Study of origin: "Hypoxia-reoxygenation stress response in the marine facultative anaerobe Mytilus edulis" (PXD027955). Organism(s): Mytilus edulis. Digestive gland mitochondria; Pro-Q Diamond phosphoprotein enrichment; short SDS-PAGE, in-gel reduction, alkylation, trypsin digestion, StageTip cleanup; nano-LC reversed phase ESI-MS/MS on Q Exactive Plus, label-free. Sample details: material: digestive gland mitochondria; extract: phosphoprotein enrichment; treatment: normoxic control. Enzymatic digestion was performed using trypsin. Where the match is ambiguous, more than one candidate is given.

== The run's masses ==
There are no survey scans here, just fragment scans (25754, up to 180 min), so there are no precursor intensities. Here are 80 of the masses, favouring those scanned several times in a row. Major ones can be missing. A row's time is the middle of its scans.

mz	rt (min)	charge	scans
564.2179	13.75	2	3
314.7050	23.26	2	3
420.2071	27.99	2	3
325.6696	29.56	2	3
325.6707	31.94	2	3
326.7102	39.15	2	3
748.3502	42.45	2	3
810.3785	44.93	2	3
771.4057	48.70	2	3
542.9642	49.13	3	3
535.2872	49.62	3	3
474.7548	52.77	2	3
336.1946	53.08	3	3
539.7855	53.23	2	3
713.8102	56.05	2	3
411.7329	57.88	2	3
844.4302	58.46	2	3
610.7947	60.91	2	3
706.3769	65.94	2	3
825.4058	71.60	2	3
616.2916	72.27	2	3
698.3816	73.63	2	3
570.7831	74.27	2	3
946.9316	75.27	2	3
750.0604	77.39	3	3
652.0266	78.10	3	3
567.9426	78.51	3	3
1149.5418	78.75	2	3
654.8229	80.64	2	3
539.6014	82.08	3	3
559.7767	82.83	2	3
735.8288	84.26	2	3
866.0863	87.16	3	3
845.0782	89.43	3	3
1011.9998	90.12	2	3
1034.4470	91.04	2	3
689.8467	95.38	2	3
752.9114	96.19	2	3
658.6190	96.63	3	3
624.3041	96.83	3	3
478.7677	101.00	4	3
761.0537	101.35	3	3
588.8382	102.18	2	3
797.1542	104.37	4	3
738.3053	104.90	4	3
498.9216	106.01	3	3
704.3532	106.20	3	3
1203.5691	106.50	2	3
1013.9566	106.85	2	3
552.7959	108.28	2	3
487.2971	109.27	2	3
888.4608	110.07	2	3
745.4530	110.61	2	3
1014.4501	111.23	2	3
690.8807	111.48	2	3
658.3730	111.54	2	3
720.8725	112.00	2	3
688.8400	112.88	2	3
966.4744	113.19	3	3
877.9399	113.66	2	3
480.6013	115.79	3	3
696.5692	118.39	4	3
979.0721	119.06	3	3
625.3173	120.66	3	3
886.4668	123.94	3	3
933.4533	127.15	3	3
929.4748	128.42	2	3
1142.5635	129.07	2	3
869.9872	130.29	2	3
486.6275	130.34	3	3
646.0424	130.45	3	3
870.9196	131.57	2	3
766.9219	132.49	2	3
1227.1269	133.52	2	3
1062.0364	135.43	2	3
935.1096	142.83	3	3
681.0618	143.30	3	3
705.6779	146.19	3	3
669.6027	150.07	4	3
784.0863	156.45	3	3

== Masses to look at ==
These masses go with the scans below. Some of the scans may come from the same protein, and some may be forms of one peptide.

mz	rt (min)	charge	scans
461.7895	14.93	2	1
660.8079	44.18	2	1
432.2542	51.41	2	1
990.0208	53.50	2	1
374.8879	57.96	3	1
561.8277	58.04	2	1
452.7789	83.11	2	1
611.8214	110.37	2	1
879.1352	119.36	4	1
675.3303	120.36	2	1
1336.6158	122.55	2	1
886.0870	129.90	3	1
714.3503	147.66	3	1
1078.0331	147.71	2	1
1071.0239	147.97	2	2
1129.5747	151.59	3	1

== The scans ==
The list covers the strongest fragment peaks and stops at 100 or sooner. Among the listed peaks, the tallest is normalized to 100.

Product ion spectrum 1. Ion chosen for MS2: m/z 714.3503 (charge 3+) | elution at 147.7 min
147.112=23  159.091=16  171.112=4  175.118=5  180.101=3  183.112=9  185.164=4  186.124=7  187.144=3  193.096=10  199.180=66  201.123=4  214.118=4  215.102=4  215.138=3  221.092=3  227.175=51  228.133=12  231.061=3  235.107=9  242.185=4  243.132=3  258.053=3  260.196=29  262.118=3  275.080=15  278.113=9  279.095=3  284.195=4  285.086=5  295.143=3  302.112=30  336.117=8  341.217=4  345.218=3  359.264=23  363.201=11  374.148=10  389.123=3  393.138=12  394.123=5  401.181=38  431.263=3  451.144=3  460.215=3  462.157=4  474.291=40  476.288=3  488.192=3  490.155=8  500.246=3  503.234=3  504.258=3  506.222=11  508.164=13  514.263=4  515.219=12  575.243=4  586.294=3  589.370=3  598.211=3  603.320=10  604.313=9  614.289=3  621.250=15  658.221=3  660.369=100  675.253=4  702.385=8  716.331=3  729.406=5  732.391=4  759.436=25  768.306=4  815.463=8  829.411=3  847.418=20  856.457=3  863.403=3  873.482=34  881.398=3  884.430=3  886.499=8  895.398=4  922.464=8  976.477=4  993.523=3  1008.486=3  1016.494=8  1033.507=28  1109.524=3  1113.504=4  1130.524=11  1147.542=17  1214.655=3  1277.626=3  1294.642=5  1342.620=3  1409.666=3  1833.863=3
Marked peaks: 147.112 y(1) +K, 260.196 y(2) +L, 359.264 y(3) +V, 474.291 y(4) +D, 660.369 y(5) +W, 759.436 y(6) +V, 873.482 y(7) +N, 1033.507 y(8) +C(+57.02), 1147.542 y(9) +N, 227.175 b(2) +LL, 732.391 b(7), 847.418 b(8) +D, 242.185 y(2)-H2O, 856.457 y(7)-NH3, 1130.524 y(9)-NH3, 829.411 b(8)-H2O, 976.477 b(9)-H2O, 199.180 a(2), 171.112 internal-LG, 186.124 internal-NV-CO, 193.096 internal-GY-CO, 214.118 internal-NV, 215.102 internal-DV, 221.092 internal-GY, 228.133 internal-LGG, 231.061 internal-DD, 262.118 internal-FN, 275.080 internal-NC(+57.02), 278.113 internal-GGY, 279.095 internal-YD, 284.195 internal-LLG, 302.112 internal-WD, 336.117 internal-GYD, 341.217 internal-LLGG, 374.148 internal-C(+57.02)NV, 389.123 internal-NC(+57.02)N, 393.138 internal-GGYD, 394.123 internal-YDD, 401.181 internal-VWD, 451.144 internal-GYDD, 488.192 internal-NC(+57.02)NV, 500.246 internal-VWDV, 514.263 internal-WDVL, 159.091 imm. W
Candidate: LLLGGYDDFNC(+57.02)NVWDVLK 99%

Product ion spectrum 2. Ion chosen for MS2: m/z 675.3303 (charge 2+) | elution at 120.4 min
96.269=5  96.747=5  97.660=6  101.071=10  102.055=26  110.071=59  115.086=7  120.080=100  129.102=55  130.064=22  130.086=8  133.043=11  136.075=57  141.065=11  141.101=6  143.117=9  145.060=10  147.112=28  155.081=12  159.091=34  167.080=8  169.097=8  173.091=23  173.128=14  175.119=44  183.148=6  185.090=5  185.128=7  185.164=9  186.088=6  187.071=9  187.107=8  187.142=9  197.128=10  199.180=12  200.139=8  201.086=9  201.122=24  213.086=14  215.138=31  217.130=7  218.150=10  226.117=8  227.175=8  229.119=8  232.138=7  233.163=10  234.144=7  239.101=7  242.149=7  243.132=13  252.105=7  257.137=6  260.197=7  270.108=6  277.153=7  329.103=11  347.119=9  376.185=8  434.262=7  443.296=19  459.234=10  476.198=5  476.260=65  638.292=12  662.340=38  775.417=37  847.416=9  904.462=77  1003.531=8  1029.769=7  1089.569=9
Marked peaks: 175.119 y(1) +R, 232.138 y(2) +G, 476.260 y(4) +PF, 662.340 y(5) +W, 775.417 y(6) +L, 904.462 y(7) +E, 1003.531 y(8) +V, 145.060 b(2) +SG, 347.119 b(4) +DS, 459.234 y(4)-NH3, 329.103 b(4)-H2O, 102.055 imm. E, 120.080 imm. F, 159.091 imm. W
Candidate: SGDSVELWPFGR 99%

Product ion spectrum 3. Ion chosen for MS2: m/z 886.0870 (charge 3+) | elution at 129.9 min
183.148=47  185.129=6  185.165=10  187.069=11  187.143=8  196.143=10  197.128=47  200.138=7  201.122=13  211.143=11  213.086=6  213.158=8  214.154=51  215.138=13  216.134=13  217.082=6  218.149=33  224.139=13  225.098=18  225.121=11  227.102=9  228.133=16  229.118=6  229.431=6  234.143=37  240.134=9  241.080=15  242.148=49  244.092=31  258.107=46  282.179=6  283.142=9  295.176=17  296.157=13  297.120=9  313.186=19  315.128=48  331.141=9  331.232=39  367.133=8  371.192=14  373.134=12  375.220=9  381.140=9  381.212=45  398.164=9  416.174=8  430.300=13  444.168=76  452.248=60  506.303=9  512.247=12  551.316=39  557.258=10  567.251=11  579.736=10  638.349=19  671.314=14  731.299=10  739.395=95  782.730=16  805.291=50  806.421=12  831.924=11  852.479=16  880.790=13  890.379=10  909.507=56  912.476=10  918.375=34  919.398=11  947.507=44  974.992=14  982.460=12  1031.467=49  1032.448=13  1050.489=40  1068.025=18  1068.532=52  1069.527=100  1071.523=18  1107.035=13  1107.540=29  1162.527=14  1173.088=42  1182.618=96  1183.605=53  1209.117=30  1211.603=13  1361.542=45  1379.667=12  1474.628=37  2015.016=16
Marked peaks: 234.143 y(2) +SK, 381.212 y(3) +F, 452.248 y(4) +A, 551.316 y(5) +V, 638.349 y(6) +S, 739.395 y(7) +T, 852.479 y(8) +I, 909.507 y(9) +G, 1069.527 y(10) +C(+57.02), 1182.618 y(11) +I, 1050.489 y(19)++, 1107.035 y(20)++ +I, 187.069 b(2) +AD, 315.128 b(3) +Q, 444.168 b(4) +E, 557.258 b(5) +I, 1361.542 b(12), 1474.628 b(13) +I, 216.134 y(2)-H2O, 297.120 b(3)-H2O, 890.379 b(8)-H2O, 416.174 a(4), 331.141 internal-IC(+57.02)G, 367.133 internal-HDN, 371.192 internal-QEI, 373.134 internal-DQE, 1107.540 y(20)++ iso1
Candidate: ADQEIGMYSHDNIIC(+57.02)GITSVAFSK 99%

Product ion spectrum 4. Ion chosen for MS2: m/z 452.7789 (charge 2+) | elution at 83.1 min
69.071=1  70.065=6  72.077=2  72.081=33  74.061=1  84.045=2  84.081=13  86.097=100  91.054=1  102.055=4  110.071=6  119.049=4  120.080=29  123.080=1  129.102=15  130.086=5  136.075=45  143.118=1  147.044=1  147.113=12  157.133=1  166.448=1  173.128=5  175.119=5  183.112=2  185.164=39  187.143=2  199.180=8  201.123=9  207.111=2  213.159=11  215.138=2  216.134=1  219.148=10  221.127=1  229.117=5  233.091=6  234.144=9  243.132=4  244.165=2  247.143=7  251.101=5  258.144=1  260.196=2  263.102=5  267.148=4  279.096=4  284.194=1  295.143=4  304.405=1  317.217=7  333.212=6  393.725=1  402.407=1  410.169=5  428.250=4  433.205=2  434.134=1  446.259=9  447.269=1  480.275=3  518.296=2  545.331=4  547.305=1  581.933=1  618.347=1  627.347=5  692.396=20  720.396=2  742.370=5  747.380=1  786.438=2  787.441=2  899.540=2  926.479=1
Marked peaks: 147.113 y(1) +K, 260.196 y(2) +L, 317.217 y(3) +G, 446.259 y(4) +E, 545.331 y(5) +V, 692.396 y(6) +F, 213.159 b(2) +LV, 129.102 y(1)-H2O, 130.086 y(1)-NH3, 428.250 y(4)-H2O, 627.347 b(6)-H2O, 185.164 a(2), 201.123 internal-VE-CO, 219.148 internal-VF-CO, 229.117 internal-VE, 247.143 internal-VF, 433.205 internal-FVEG, 72.081 imm. V, 84.045 imm. E-H2O, 84.081 imm. K-NH3, 86.097 imm. L/I, 102.055 imm. E, 120.080 imm. F
Candidate: LVFVEGLK 99%

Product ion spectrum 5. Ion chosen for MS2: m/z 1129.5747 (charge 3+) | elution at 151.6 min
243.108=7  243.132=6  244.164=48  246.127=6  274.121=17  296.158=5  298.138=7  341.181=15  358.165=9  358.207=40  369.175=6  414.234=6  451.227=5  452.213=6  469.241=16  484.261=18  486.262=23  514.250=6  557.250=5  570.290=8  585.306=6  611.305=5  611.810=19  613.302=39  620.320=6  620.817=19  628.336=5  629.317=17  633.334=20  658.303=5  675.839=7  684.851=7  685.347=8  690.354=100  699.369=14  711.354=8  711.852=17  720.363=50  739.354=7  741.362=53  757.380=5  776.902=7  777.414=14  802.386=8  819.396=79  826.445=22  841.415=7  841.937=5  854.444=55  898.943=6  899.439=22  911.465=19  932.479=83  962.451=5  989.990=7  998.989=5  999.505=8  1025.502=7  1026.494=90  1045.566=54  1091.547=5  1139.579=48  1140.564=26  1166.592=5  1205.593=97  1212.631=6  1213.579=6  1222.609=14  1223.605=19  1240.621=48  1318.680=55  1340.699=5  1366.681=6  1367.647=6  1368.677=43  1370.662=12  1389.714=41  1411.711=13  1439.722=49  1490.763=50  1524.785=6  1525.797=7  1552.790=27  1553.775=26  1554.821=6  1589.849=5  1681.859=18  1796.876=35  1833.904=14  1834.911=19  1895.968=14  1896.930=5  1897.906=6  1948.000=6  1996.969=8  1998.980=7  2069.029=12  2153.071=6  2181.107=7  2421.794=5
Marked peaks: no ion series assigned
Candidate: unknown

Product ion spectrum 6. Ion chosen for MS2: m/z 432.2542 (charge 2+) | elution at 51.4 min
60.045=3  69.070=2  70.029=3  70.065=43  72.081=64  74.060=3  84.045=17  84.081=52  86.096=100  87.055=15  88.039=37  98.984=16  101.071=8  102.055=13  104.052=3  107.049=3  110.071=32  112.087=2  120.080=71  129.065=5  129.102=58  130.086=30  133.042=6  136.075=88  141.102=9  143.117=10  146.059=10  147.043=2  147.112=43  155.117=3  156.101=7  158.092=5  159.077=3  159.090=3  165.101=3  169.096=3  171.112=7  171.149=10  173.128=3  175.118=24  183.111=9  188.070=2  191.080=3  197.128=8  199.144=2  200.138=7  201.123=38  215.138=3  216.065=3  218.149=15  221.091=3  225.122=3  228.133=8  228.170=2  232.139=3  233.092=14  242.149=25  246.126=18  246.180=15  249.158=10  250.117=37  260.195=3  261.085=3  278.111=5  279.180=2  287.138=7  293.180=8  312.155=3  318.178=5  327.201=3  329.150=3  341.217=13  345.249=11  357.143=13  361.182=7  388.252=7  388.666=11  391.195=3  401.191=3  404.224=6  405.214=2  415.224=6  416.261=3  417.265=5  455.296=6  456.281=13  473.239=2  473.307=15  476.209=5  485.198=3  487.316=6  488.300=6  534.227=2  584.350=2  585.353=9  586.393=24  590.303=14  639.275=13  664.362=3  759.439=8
Marked peaks: 147.112 y(1) +K, 246.180 y(2) +V, 345.249 y(3) +V, 473.307 y(4) +Q, 586.393 y(5) +L, 278.111 b(2) +NY, 391.195 b(3) +L, 129.102 y(1)-H2O, 130.086 y(1)-NH3, 228.170 y(2)-H2O, 455.296 y(4)-H2O, 456.281 y(4)-NH3, 261.085 b(2)-NH3, 87.055 a(1), 250.117 a(2), 327.201 internal-QVV, 341.217 internal-LQV, 405.214 internal-YLQ, 72.081 imm. V, 84.045 imm. Q-NH3, 84.081 imm. K-NH3, 86.096 imm. L/I, 101.071 imm. Q, 136.075 imm. Y
Candidate: NYLQVVK 99%

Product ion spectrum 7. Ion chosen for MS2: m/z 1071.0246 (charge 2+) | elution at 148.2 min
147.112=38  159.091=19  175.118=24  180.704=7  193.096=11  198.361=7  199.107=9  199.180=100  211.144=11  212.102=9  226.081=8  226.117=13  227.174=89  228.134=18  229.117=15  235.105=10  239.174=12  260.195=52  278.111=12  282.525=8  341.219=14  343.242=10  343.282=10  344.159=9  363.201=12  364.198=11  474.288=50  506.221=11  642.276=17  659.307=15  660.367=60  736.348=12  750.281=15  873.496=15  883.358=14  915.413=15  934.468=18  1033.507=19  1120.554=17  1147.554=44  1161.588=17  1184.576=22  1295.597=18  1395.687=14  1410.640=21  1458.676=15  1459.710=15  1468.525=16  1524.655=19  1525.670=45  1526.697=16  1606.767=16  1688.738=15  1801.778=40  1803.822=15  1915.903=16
Same neutral mass as scan 1, at another charge. Shared peaks include that scan's b(2), y(1), y(2), y(4), y(5), y(8) and y(9).
Marked peaks: 147.112 y(1) +K, 260.195 y(2) +L, 474.288 y(4) +DV, 660.367 y(5) +W, 1033.507 y(8) +C(+57.02)NV, 1147.554 y(9) +N, 1524.655 y(12) +DDF, 1801.778 y(15) +GGY, 227.174 b(2) +LL, 199.180 a(2), 228.134 internal-LGG, 278.111 internal-GGY, 341.219 internal-LLGG, 159.091 imm. W
Candidate: LLLGGYDDFNC(+57.02)NVWDVLK 99%

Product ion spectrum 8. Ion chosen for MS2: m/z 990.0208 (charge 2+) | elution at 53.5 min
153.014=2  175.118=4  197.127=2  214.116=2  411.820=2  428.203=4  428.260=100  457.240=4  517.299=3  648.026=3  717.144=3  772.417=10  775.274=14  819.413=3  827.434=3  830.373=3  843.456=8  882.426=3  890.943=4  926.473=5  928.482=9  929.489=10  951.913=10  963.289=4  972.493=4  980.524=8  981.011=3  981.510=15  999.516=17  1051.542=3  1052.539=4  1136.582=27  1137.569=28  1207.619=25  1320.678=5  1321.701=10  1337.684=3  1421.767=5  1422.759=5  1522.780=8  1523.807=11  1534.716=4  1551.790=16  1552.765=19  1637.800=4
Marked peaks: 175.118 y(1) +R, 428.260 y(4) +PVG, 827.434 y(8), 928.482 y(9) +T, 999.516 y(10) +A, 1136.582 y(11) +H, 1207.619 y(12) +A, 1320.678 y(13) +L, 1421.767 y(14) +T, 1522.780 y(15) +T, 1637.800 y(16) +D, 819.413 y(16)++, 457.240 b(5), 772.417 b(8) +TTL, 843.456 b(9) +A, 980.524 b(10) +H, 1051.542 b(11) +A, 1337.684 b(14) +TAN, 1551.790 b(16) +VD, 981.011 prec-H2O++, 981.510 prec-NH3++, 197.127 internal-PV, 214.116 internal-NV, 929.489 y(9) iso1, 1052.539 b(11) iso1, 1422.759 y(14) iso1
Candidate: KAAADTTLAHATANVDPVGR 99%

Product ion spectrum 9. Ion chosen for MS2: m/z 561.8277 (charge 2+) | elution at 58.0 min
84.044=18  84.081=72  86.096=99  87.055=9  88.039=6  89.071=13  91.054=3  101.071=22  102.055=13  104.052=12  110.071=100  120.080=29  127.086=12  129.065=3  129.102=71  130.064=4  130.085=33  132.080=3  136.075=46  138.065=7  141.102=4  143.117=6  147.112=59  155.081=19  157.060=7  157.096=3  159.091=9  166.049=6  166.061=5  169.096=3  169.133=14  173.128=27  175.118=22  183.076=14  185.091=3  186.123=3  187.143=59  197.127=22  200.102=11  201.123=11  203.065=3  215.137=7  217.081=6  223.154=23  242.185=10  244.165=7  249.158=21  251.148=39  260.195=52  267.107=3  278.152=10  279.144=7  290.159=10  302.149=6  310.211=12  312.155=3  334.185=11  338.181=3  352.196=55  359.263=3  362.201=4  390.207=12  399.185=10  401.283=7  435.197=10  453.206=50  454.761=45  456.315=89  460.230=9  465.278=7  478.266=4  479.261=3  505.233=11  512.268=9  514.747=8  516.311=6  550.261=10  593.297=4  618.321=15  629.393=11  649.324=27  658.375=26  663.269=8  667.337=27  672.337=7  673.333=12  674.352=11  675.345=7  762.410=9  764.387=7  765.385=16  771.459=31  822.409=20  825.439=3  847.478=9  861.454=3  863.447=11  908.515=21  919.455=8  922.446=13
Marked peaks: 147.112 y(1) +K, 260.195 y(2) +L, 359.263 y(3) +V, 456.315 y(4) +P, 658.375 y(6) +SD, 771.459 y(7) +L, 908.515 y(8) +H, 454.761 y(8)++, 215.137 b(2) +TI, 352.196 b(3) +H, 465.278 b(4) +L, 667.337 b(6) +SD, 764.387 b(7) +P, 129.102 y(1)-H2O, 130.085 y(1)-NH3, 242.185 y(2)-H2O, 197.127 b(2)-H2O, 334.185 b(3)-H2O, 649.324 b(6)-H2O, 187.143 a(2), 173.128 internal-LS-CO, 201.123 internal-LS, 203.065 internal-SD, 223.154 internal-IH-CO, 251.148 internal-IH, 310.211 internal-PVL, 312.155 internal-DPV, 338.181 internal-HLS, 399.185 internal-SDPV, 453.206 internal-HLSD, 84.081 imm. K-NH3, 86.096 imm. L/I, 88.039 imm. D, 110.071 imm. H
Candidate: TIHLSDPVLK 99%

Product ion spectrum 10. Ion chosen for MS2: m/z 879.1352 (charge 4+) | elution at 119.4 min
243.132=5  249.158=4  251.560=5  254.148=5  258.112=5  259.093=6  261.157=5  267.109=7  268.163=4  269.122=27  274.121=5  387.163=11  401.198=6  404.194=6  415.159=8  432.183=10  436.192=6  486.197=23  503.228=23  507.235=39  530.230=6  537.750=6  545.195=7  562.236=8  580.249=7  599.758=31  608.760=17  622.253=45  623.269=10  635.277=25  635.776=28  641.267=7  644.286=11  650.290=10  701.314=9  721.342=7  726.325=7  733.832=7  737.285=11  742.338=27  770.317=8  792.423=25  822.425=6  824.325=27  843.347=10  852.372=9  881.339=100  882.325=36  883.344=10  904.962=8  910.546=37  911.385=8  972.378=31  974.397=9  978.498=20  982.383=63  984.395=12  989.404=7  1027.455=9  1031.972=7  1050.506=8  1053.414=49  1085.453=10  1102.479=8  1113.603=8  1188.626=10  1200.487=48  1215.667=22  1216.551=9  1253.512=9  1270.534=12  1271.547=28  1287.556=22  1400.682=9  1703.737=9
Marked peaks: 436.192 y(3) +TC(+57.02)R, 507.235 y(4) +A, 622.253 y(5) +D, 737.285 y(6) +D, 824.325 y(7) +S, 881.339 y(8) +G, 982.383 y(9) +T, 1053.414 y(10) +A, 1200.487 y(11) +F, 1271.547 y(12) +A, 989.404 b(9), 1102.479 b(10) +I, 608.760 b(11)++ +N, 1287.556 b(12) +A, 644.286 b(12)++, 1253.512 y(12)-H2O, 843.347 y(16)-NH3++, 503.228 b(5)-H2O, 641.267 b(6)-NH3, 770.317 b(7)-NH3, 972.378 b(9)-NH3, 486.197 b(9)-H2O++, 1085.453 b(10)-NH3, 599.758 b(11)-H2O++, 1270.534 b(12)-NH3, 635.277 b(12)-H2O++, 635.776 b(12)-NH3++, 742.338 b(14)-H2O++, 1031.972 b(19)-NH3++, 267.109 internal-HE, 269.122 internal-PNG, 432.183 internal-PNGY, 650.290 internal-PNGYAF
Candidate: QTFSGHESDINAITYFPNGYAFATGSDDATC(+57.02)R 90%

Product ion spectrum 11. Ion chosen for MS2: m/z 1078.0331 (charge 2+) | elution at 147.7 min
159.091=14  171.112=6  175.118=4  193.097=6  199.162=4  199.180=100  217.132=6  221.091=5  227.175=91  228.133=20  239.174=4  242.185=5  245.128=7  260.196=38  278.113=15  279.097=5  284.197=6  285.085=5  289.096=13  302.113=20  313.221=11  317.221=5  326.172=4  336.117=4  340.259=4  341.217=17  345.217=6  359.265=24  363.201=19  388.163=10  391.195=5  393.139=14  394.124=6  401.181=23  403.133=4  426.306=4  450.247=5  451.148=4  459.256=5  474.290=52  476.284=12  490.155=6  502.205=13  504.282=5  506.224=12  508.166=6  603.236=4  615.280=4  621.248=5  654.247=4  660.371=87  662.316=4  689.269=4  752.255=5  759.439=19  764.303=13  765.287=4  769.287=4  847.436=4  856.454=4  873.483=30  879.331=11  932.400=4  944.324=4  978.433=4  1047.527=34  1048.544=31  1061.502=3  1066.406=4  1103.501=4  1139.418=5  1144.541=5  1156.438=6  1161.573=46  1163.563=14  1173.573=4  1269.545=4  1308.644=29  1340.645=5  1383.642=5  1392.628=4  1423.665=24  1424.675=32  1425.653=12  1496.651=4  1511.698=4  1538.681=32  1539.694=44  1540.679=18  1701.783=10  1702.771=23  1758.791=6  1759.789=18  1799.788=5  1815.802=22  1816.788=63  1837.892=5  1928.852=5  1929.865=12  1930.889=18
Relative to scan 7, this peptide measures about 14.02 Da heavier. Recurring here: scan 7's b(2), y(2), y(4) and y(5). Shifted by that mass: that scan's y(8) to 1047.527, y(9) to 1161.573, y(12) to 1538.681, y(15) to 1815.802.
Marked peaks: 260.196 y(2) +LK, 359.265 y(3) +V, 474.290 y(4) +D, 660.371 y(5) +W, 759.439 y(6) +V, 873.483 y(7) +N, 1047.527 y(8) +C(+71.04), 1161.573 y(9) +N, 1308.644 y(10) +F, 1423.665 y(11) +D, 1538.681 y(12) +D, 1758.791 y(14) +GY, 1815.802 y(15) +G, 227.175 b(2) +LL, 340.259 b(3) +L, 242.185 y(2)-H2O, 856.454 y(7)-NH3, 1144.541 y(9)-NH3, 199.180 a(2), 171.112 internal-LG, 193.097 internal-GY-CO, 221.091 internal-GY, 228.133 internal-LGG, 278.113 internal-GGY, 279.097 internal-YD, 284.197 internal-LLG, 289.096 internal-NC(+71.04), 302.113 internal-WD, 336.117 internal-GYD, 341.217 internal-LLGG, 388.163 internal-C(+71.04)NV, 391.195 internal-LGGY, 393.139 internal-GGYD, 394.124 internal-YDD, 401.181 internal-VWD, 451.148 internal-GYDD, 502.205 internal-NC(+71.04)NV, 159.091 imm. W, 1424.675 y(11) iso1, 1539.694 y(12) iso1
Candidate: LLLGGYDDFNC(+71.04)NVWDVLK 75%; else something else 25%

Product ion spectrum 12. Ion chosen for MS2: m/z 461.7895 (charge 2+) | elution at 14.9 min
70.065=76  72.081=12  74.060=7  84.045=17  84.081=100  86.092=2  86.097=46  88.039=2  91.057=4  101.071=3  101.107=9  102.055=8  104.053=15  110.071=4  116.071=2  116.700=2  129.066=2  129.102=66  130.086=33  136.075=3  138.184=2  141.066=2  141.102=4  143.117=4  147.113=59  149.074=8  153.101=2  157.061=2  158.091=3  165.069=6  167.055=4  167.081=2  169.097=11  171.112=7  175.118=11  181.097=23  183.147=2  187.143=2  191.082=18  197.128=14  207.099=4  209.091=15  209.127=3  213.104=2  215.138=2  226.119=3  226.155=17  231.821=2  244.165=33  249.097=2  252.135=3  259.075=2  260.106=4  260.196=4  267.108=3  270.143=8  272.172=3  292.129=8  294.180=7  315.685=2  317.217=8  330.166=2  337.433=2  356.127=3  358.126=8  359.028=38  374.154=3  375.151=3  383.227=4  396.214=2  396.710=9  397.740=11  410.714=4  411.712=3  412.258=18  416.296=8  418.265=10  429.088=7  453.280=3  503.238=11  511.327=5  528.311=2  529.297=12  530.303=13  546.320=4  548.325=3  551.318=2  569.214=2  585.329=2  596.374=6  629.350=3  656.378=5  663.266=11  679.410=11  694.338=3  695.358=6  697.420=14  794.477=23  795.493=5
Marked peaks: 147.113 y(1) +K, 244.165 y(2) +P, 412.258 y(4) +PA, 596.374 y(6) +AL, 697.420 y(7) +T, 794.477 y(8) +P, 397.740 y(8)++, 226.155 b(2) +KP, 511.327 b(5) +TAL, 679.410 b(7) +PA, 129.102 y(1)-H2O, 130.086 y(1)-NH3, 209.127 b(2)-NH3, 101.107 a(1), 453.280 prec-NH3++, 252.135 internal-PTA-H2O, 270.143 internal-PTA, 383.227 internal-PTAL, 551.318 internal-PTALPA, 70.065 imm. P, 74.060 imm. T, 84.081 imm. K-NH3, 86.097 imm. L/I
Candidate: KPTALPAPK 99%

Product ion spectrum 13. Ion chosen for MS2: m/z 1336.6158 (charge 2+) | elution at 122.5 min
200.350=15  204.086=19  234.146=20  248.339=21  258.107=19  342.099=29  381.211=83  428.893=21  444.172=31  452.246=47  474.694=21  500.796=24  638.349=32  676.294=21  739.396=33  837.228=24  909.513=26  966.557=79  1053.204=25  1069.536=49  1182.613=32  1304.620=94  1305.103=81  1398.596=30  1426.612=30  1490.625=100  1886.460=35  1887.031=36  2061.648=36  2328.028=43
Relative to scan 3, this peptide measures about 15.98 Da heavier. The peaks in common include scan 3's y(2), y(3), y(4), y(6), y(7), y(9), y(10) and y(11). Shifted by that mass: that scan's b(13) to 1490.625.
Marked peaks: 234.146 y(2) +SK, 381.211 y(3) +F, 452.246 y(4) +A, 638.349 y(6) +SV, 739.396 y(7) +T, 909.513 y(9) +GI, 1069.536 y(10) +C(+57.02), 1182.613 y(11) +I, 444.172 b(4), 1490.625 b(13), 1426.612 b(13)-CH4SO, 1304.620 prec-CH4SO++
Candidate: ADQEIGM(+15.99)YSHDNIIC(+57.02)GITSVAFSK 90%

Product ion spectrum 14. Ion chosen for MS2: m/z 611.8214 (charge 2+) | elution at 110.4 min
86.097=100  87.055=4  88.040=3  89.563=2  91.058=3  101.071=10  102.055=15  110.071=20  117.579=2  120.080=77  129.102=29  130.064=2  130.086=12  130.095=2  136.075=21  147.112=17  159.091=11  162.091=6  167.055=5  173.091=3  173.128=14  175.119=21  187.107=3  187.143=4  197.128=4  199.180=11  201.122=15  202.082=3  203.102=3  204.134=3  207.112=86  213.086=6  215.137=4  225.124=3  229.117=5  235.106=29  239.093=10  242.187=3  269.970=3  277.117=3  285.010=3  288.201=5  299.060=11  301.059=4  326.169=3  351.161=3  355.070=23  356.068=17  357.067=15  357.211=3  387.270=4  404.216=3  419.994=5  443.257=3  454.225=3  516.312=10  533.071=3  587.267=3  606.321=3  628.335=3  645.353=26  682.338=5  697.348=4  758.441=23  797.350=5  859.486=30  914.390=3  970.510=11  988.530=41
Marked peaks: 175.119 y(1) +R, 288.201 y(2) +L, 387.270 y(3) +V, 516.312 y(4) +E, 645.353 y(5) +E, 758.441 y(6) +L, 859.486 y(7) +T, 988.530 y(8) +E, 235.106 b(2) +SF, 628.335 y(5)-NH3, 970.510 y(8)-H2O, 207.112 a(2), 187.143 internal-TL-CO, 197.128 internal-TL-H2O, 201.122 internal-EV-CO, 215.137 internal-TL, 229.117 internal-EV, 277.117 internal-FE, 86.097 imm. L/I, 102.055 imm. E, 120.080 imm. F
Candidate: SFETLEEVLR 99%

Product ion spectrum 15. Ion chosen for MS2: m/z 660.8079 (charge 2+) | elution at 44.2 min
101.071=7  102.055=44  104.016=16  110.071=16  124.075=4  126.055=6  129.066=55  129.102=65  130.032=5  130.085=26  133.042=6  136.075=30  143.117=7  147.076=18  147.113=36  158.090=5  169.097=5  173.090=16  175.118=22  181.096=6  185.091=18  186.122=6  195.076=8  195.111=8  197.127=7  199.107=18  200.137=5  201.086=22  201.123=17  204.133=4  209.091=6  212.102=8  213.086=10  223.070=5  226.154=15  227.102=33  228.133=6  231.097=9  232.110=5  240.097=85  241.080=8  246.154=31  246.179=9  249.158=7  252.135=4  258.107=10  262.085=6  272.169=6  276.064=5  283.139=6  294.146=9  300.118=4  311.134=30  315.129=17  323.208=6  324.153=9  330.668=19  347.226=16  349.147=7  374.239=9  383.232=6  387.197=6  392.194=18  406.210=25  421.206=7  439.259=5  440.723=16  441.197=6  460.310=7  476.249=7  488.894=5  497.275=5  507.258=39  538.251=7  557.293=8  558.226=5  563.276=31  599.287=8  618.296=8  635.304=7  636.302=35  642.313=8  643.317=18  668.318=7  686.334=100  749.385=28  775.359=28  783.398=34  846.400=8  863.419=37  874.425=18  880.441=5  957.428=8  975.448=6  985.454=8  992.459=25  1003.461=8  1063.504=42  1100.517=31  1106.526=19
Marked peaks: 147.113 y(1) +K, 246.179 y(2) +V, 406.210 y(3) +C(+57.02), 507.258 y(4) +T, 636.302 y(5) +E, 749.385 y(6) +L, 863.419 y(7) +N, 992.459 y(8) +E, 1063.504 y(9) +A, 258.107 b(2) +EQ, 129.102 y(1)-H2O, 130.085 y(1)-NH3, 618.296 y(5)-H2O, 846.400 y(7)-NH3, 975.448 y(8)-NH3, 240.097 b(2)-H2O, 241.080 b(2)-NH3, 311.134 b(3)-H2O, 102.055 a(1), 315.129 internal-AEN, 101.071 imm. Q, 133.042 imm. C(cam)
Candidate: EQAENLETC(+57.02)VK 99%

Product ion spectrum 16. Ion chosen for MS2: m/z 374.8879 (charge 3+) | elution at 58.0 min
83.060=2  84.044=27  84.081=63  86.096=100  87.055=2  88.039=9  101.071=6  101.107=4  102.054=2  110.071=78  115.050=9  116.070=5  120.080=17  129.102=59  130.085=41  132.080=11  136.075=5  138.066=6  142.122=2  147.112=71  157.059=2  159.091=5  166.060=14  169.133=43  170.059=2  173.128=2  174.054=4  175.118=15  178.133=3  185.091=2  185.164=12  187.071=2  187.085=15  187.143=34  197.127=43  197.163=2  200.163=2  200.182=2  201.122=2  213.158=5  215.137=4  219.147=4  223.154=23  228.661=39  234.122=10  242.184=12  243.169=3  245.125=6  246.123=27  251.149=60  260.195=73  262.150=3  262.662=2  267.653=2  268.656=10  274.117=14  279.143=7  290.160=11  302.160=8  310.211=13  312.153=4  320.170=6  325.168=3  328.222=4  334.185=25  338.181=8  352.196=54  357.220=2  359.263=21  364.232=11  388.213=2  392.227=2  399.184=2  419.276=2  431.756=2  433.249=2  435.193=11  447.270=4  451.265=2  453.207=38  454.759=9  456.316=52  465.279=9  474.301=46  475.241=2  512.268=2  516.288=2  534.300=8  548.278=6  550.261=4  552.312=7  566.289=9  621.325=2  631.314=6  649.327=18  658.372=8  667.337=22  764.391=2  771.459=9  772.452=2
The same neutral mass as scan 9, at another charge and at about the same time. The peaks in common include scan 9's b(7), y(1), y(2), y(3), y(4), y(6), y(7) and y(8)++.
Marked peaks: 147.112 y(1) +K, 260.195 y(2) +L, 359.263 y(3) +V, 456.316 y(4) +P, 228.661 y(4)++, 658.372 y(6) +SD, 771.459 y(7) +L, 454.759 y(8)++ +H, 215.137 b(2) +TI, 352.196 b(3) +H, 465.279 b(4) +L, 552.312 b(5) +S, 667.337 b(6) +D, 764.391 b(7) +P, 129.102 y(1)-H2O, 130.085 y(1)-NH3, 242.184 y(2)-H2O, 243.169 y(2)-NH3, 197.127 b(2)-H2O, 334.185 b(3)-H2O, 447.270 b(4)-H2O, 534.300 b(5)-H2O, 267.653 b(5)-H2O++, 649.327 b(6)-H2O, 325.168 b(6)-H2O++, 187.143 a(2), 173.128 internal-LS-CO, 185.164 internal-VL-CO, 201.122 internal-LS, 213.158 internal-VL, 223.154 internal-IH-CO, 251.149 internal-IH, 310.211 internal-PVL, 312.153 internal-DPV, 320.170 internal-HLS-H2O, 338.181 internal-HLS, 364.232 internal-IHL, 399.184 internal-SDPV, 451.265 internal-IHLS, 453.207 internal-HLSD, 84.081 imm. K-NH3, 86.096 imm. L/I, 88.039 imm. D, 101.107 imm. K, 110.071 imm. H
Candidate: TIHLSDPVLK 99%

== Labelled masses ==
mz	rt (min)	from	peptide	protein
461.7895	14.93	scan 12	KPTALPAPK	MOB kinase activator 3B (A0A8S3TBP0)
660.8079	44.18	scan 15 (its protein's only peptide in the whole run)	EQAENLETC(+57.02)VK	FAD-dependent oxidoreductase domain-containing protein 1 (A0A8S3V7X6) (rests on one peptide)
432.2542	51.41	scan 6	NYLQVVK	MOB kinase activator 3B (A0A8S3TBP0)
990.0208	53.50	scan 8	KAAADTTLAHATANVDPVGR	Guanine nucleotide-binding protein subunit beta (A0A8S3TNI9)
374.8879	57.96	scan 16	TIHLSDPVLK	PEX11B (A0A8S3R3V8)
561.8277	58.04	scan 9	TIHLSDPVLK	PEX11B (A0A8S3R3V8)
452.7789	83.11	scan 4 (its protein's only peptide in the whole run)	LVFVEGLK	Elongator complex protein 6 (A0A8S3SDK8) (rests on one peptide)
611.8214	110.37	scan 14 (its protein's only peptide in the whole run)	SFETLEEVLR	RAP1GAP (A0A8S3QZB5) (rests on one peptide)
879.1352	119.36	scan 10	QTFSGHESDINAITYFPNGYAFATGSDDATC(+57.02)R	Guanine nucleotide-binding protein subunit beta (A0A8S3TNI9)
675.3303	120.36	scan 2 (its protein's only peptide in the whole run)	SGDSVELWPFGR	Metalloendopeptidase (A0A8S3QJ41) (rests on one peptide)
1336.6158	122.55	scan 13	ADQEIGM(+15.99)YSHDNIIC(+57.02)GITSVAFSK	Guanine nucleotide-binding protein subunit beta (A0A8S3TNI9)
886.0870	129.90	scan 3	ADQEIGMYSHDNIIC(+57.02)GITSVAFSK	Guanine nucleotide-binding protein subunit beta (A0A8S3TNI9)
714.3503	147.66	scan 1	LLLGGYDDFNC(+57.02)NVWDVLK	Guanine nucleotide-binding protein subunit beta (A0A8S3TNI9)
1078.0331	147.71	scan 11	LLLGGYDDFNC(+71.04)NVWDVLK (uncertain)	Guanine nucleotide-binding protein subunit beta (A0A8S3TNI9), if the peptide is right
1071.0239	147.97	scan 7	LLLGGYDDFNC(+57.02)NVWDVLK	Guanine nucleotide-binding protein subunit beta (A0A8S3TNI9)
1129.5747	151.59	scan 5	unknown	-

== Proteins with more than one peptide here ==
- Scans 1, 3, 7, 8, 10 and 13: 4 peptides of Guanine nucleotide-binding protein subunit beta (MEDL_43273, A0A8S3TNI9). These scans cover residues 36-55, 233-264, 270-293 and 297-314 of its 353 residues. Scan 11 may belong here too.
- Scans 6 and 12: 2 peptides of MOB kinase activator 3B (MEDL_39589, A0A8S3TBP0). These scans cover residues 114-122 and 152-158 of its 222 residues.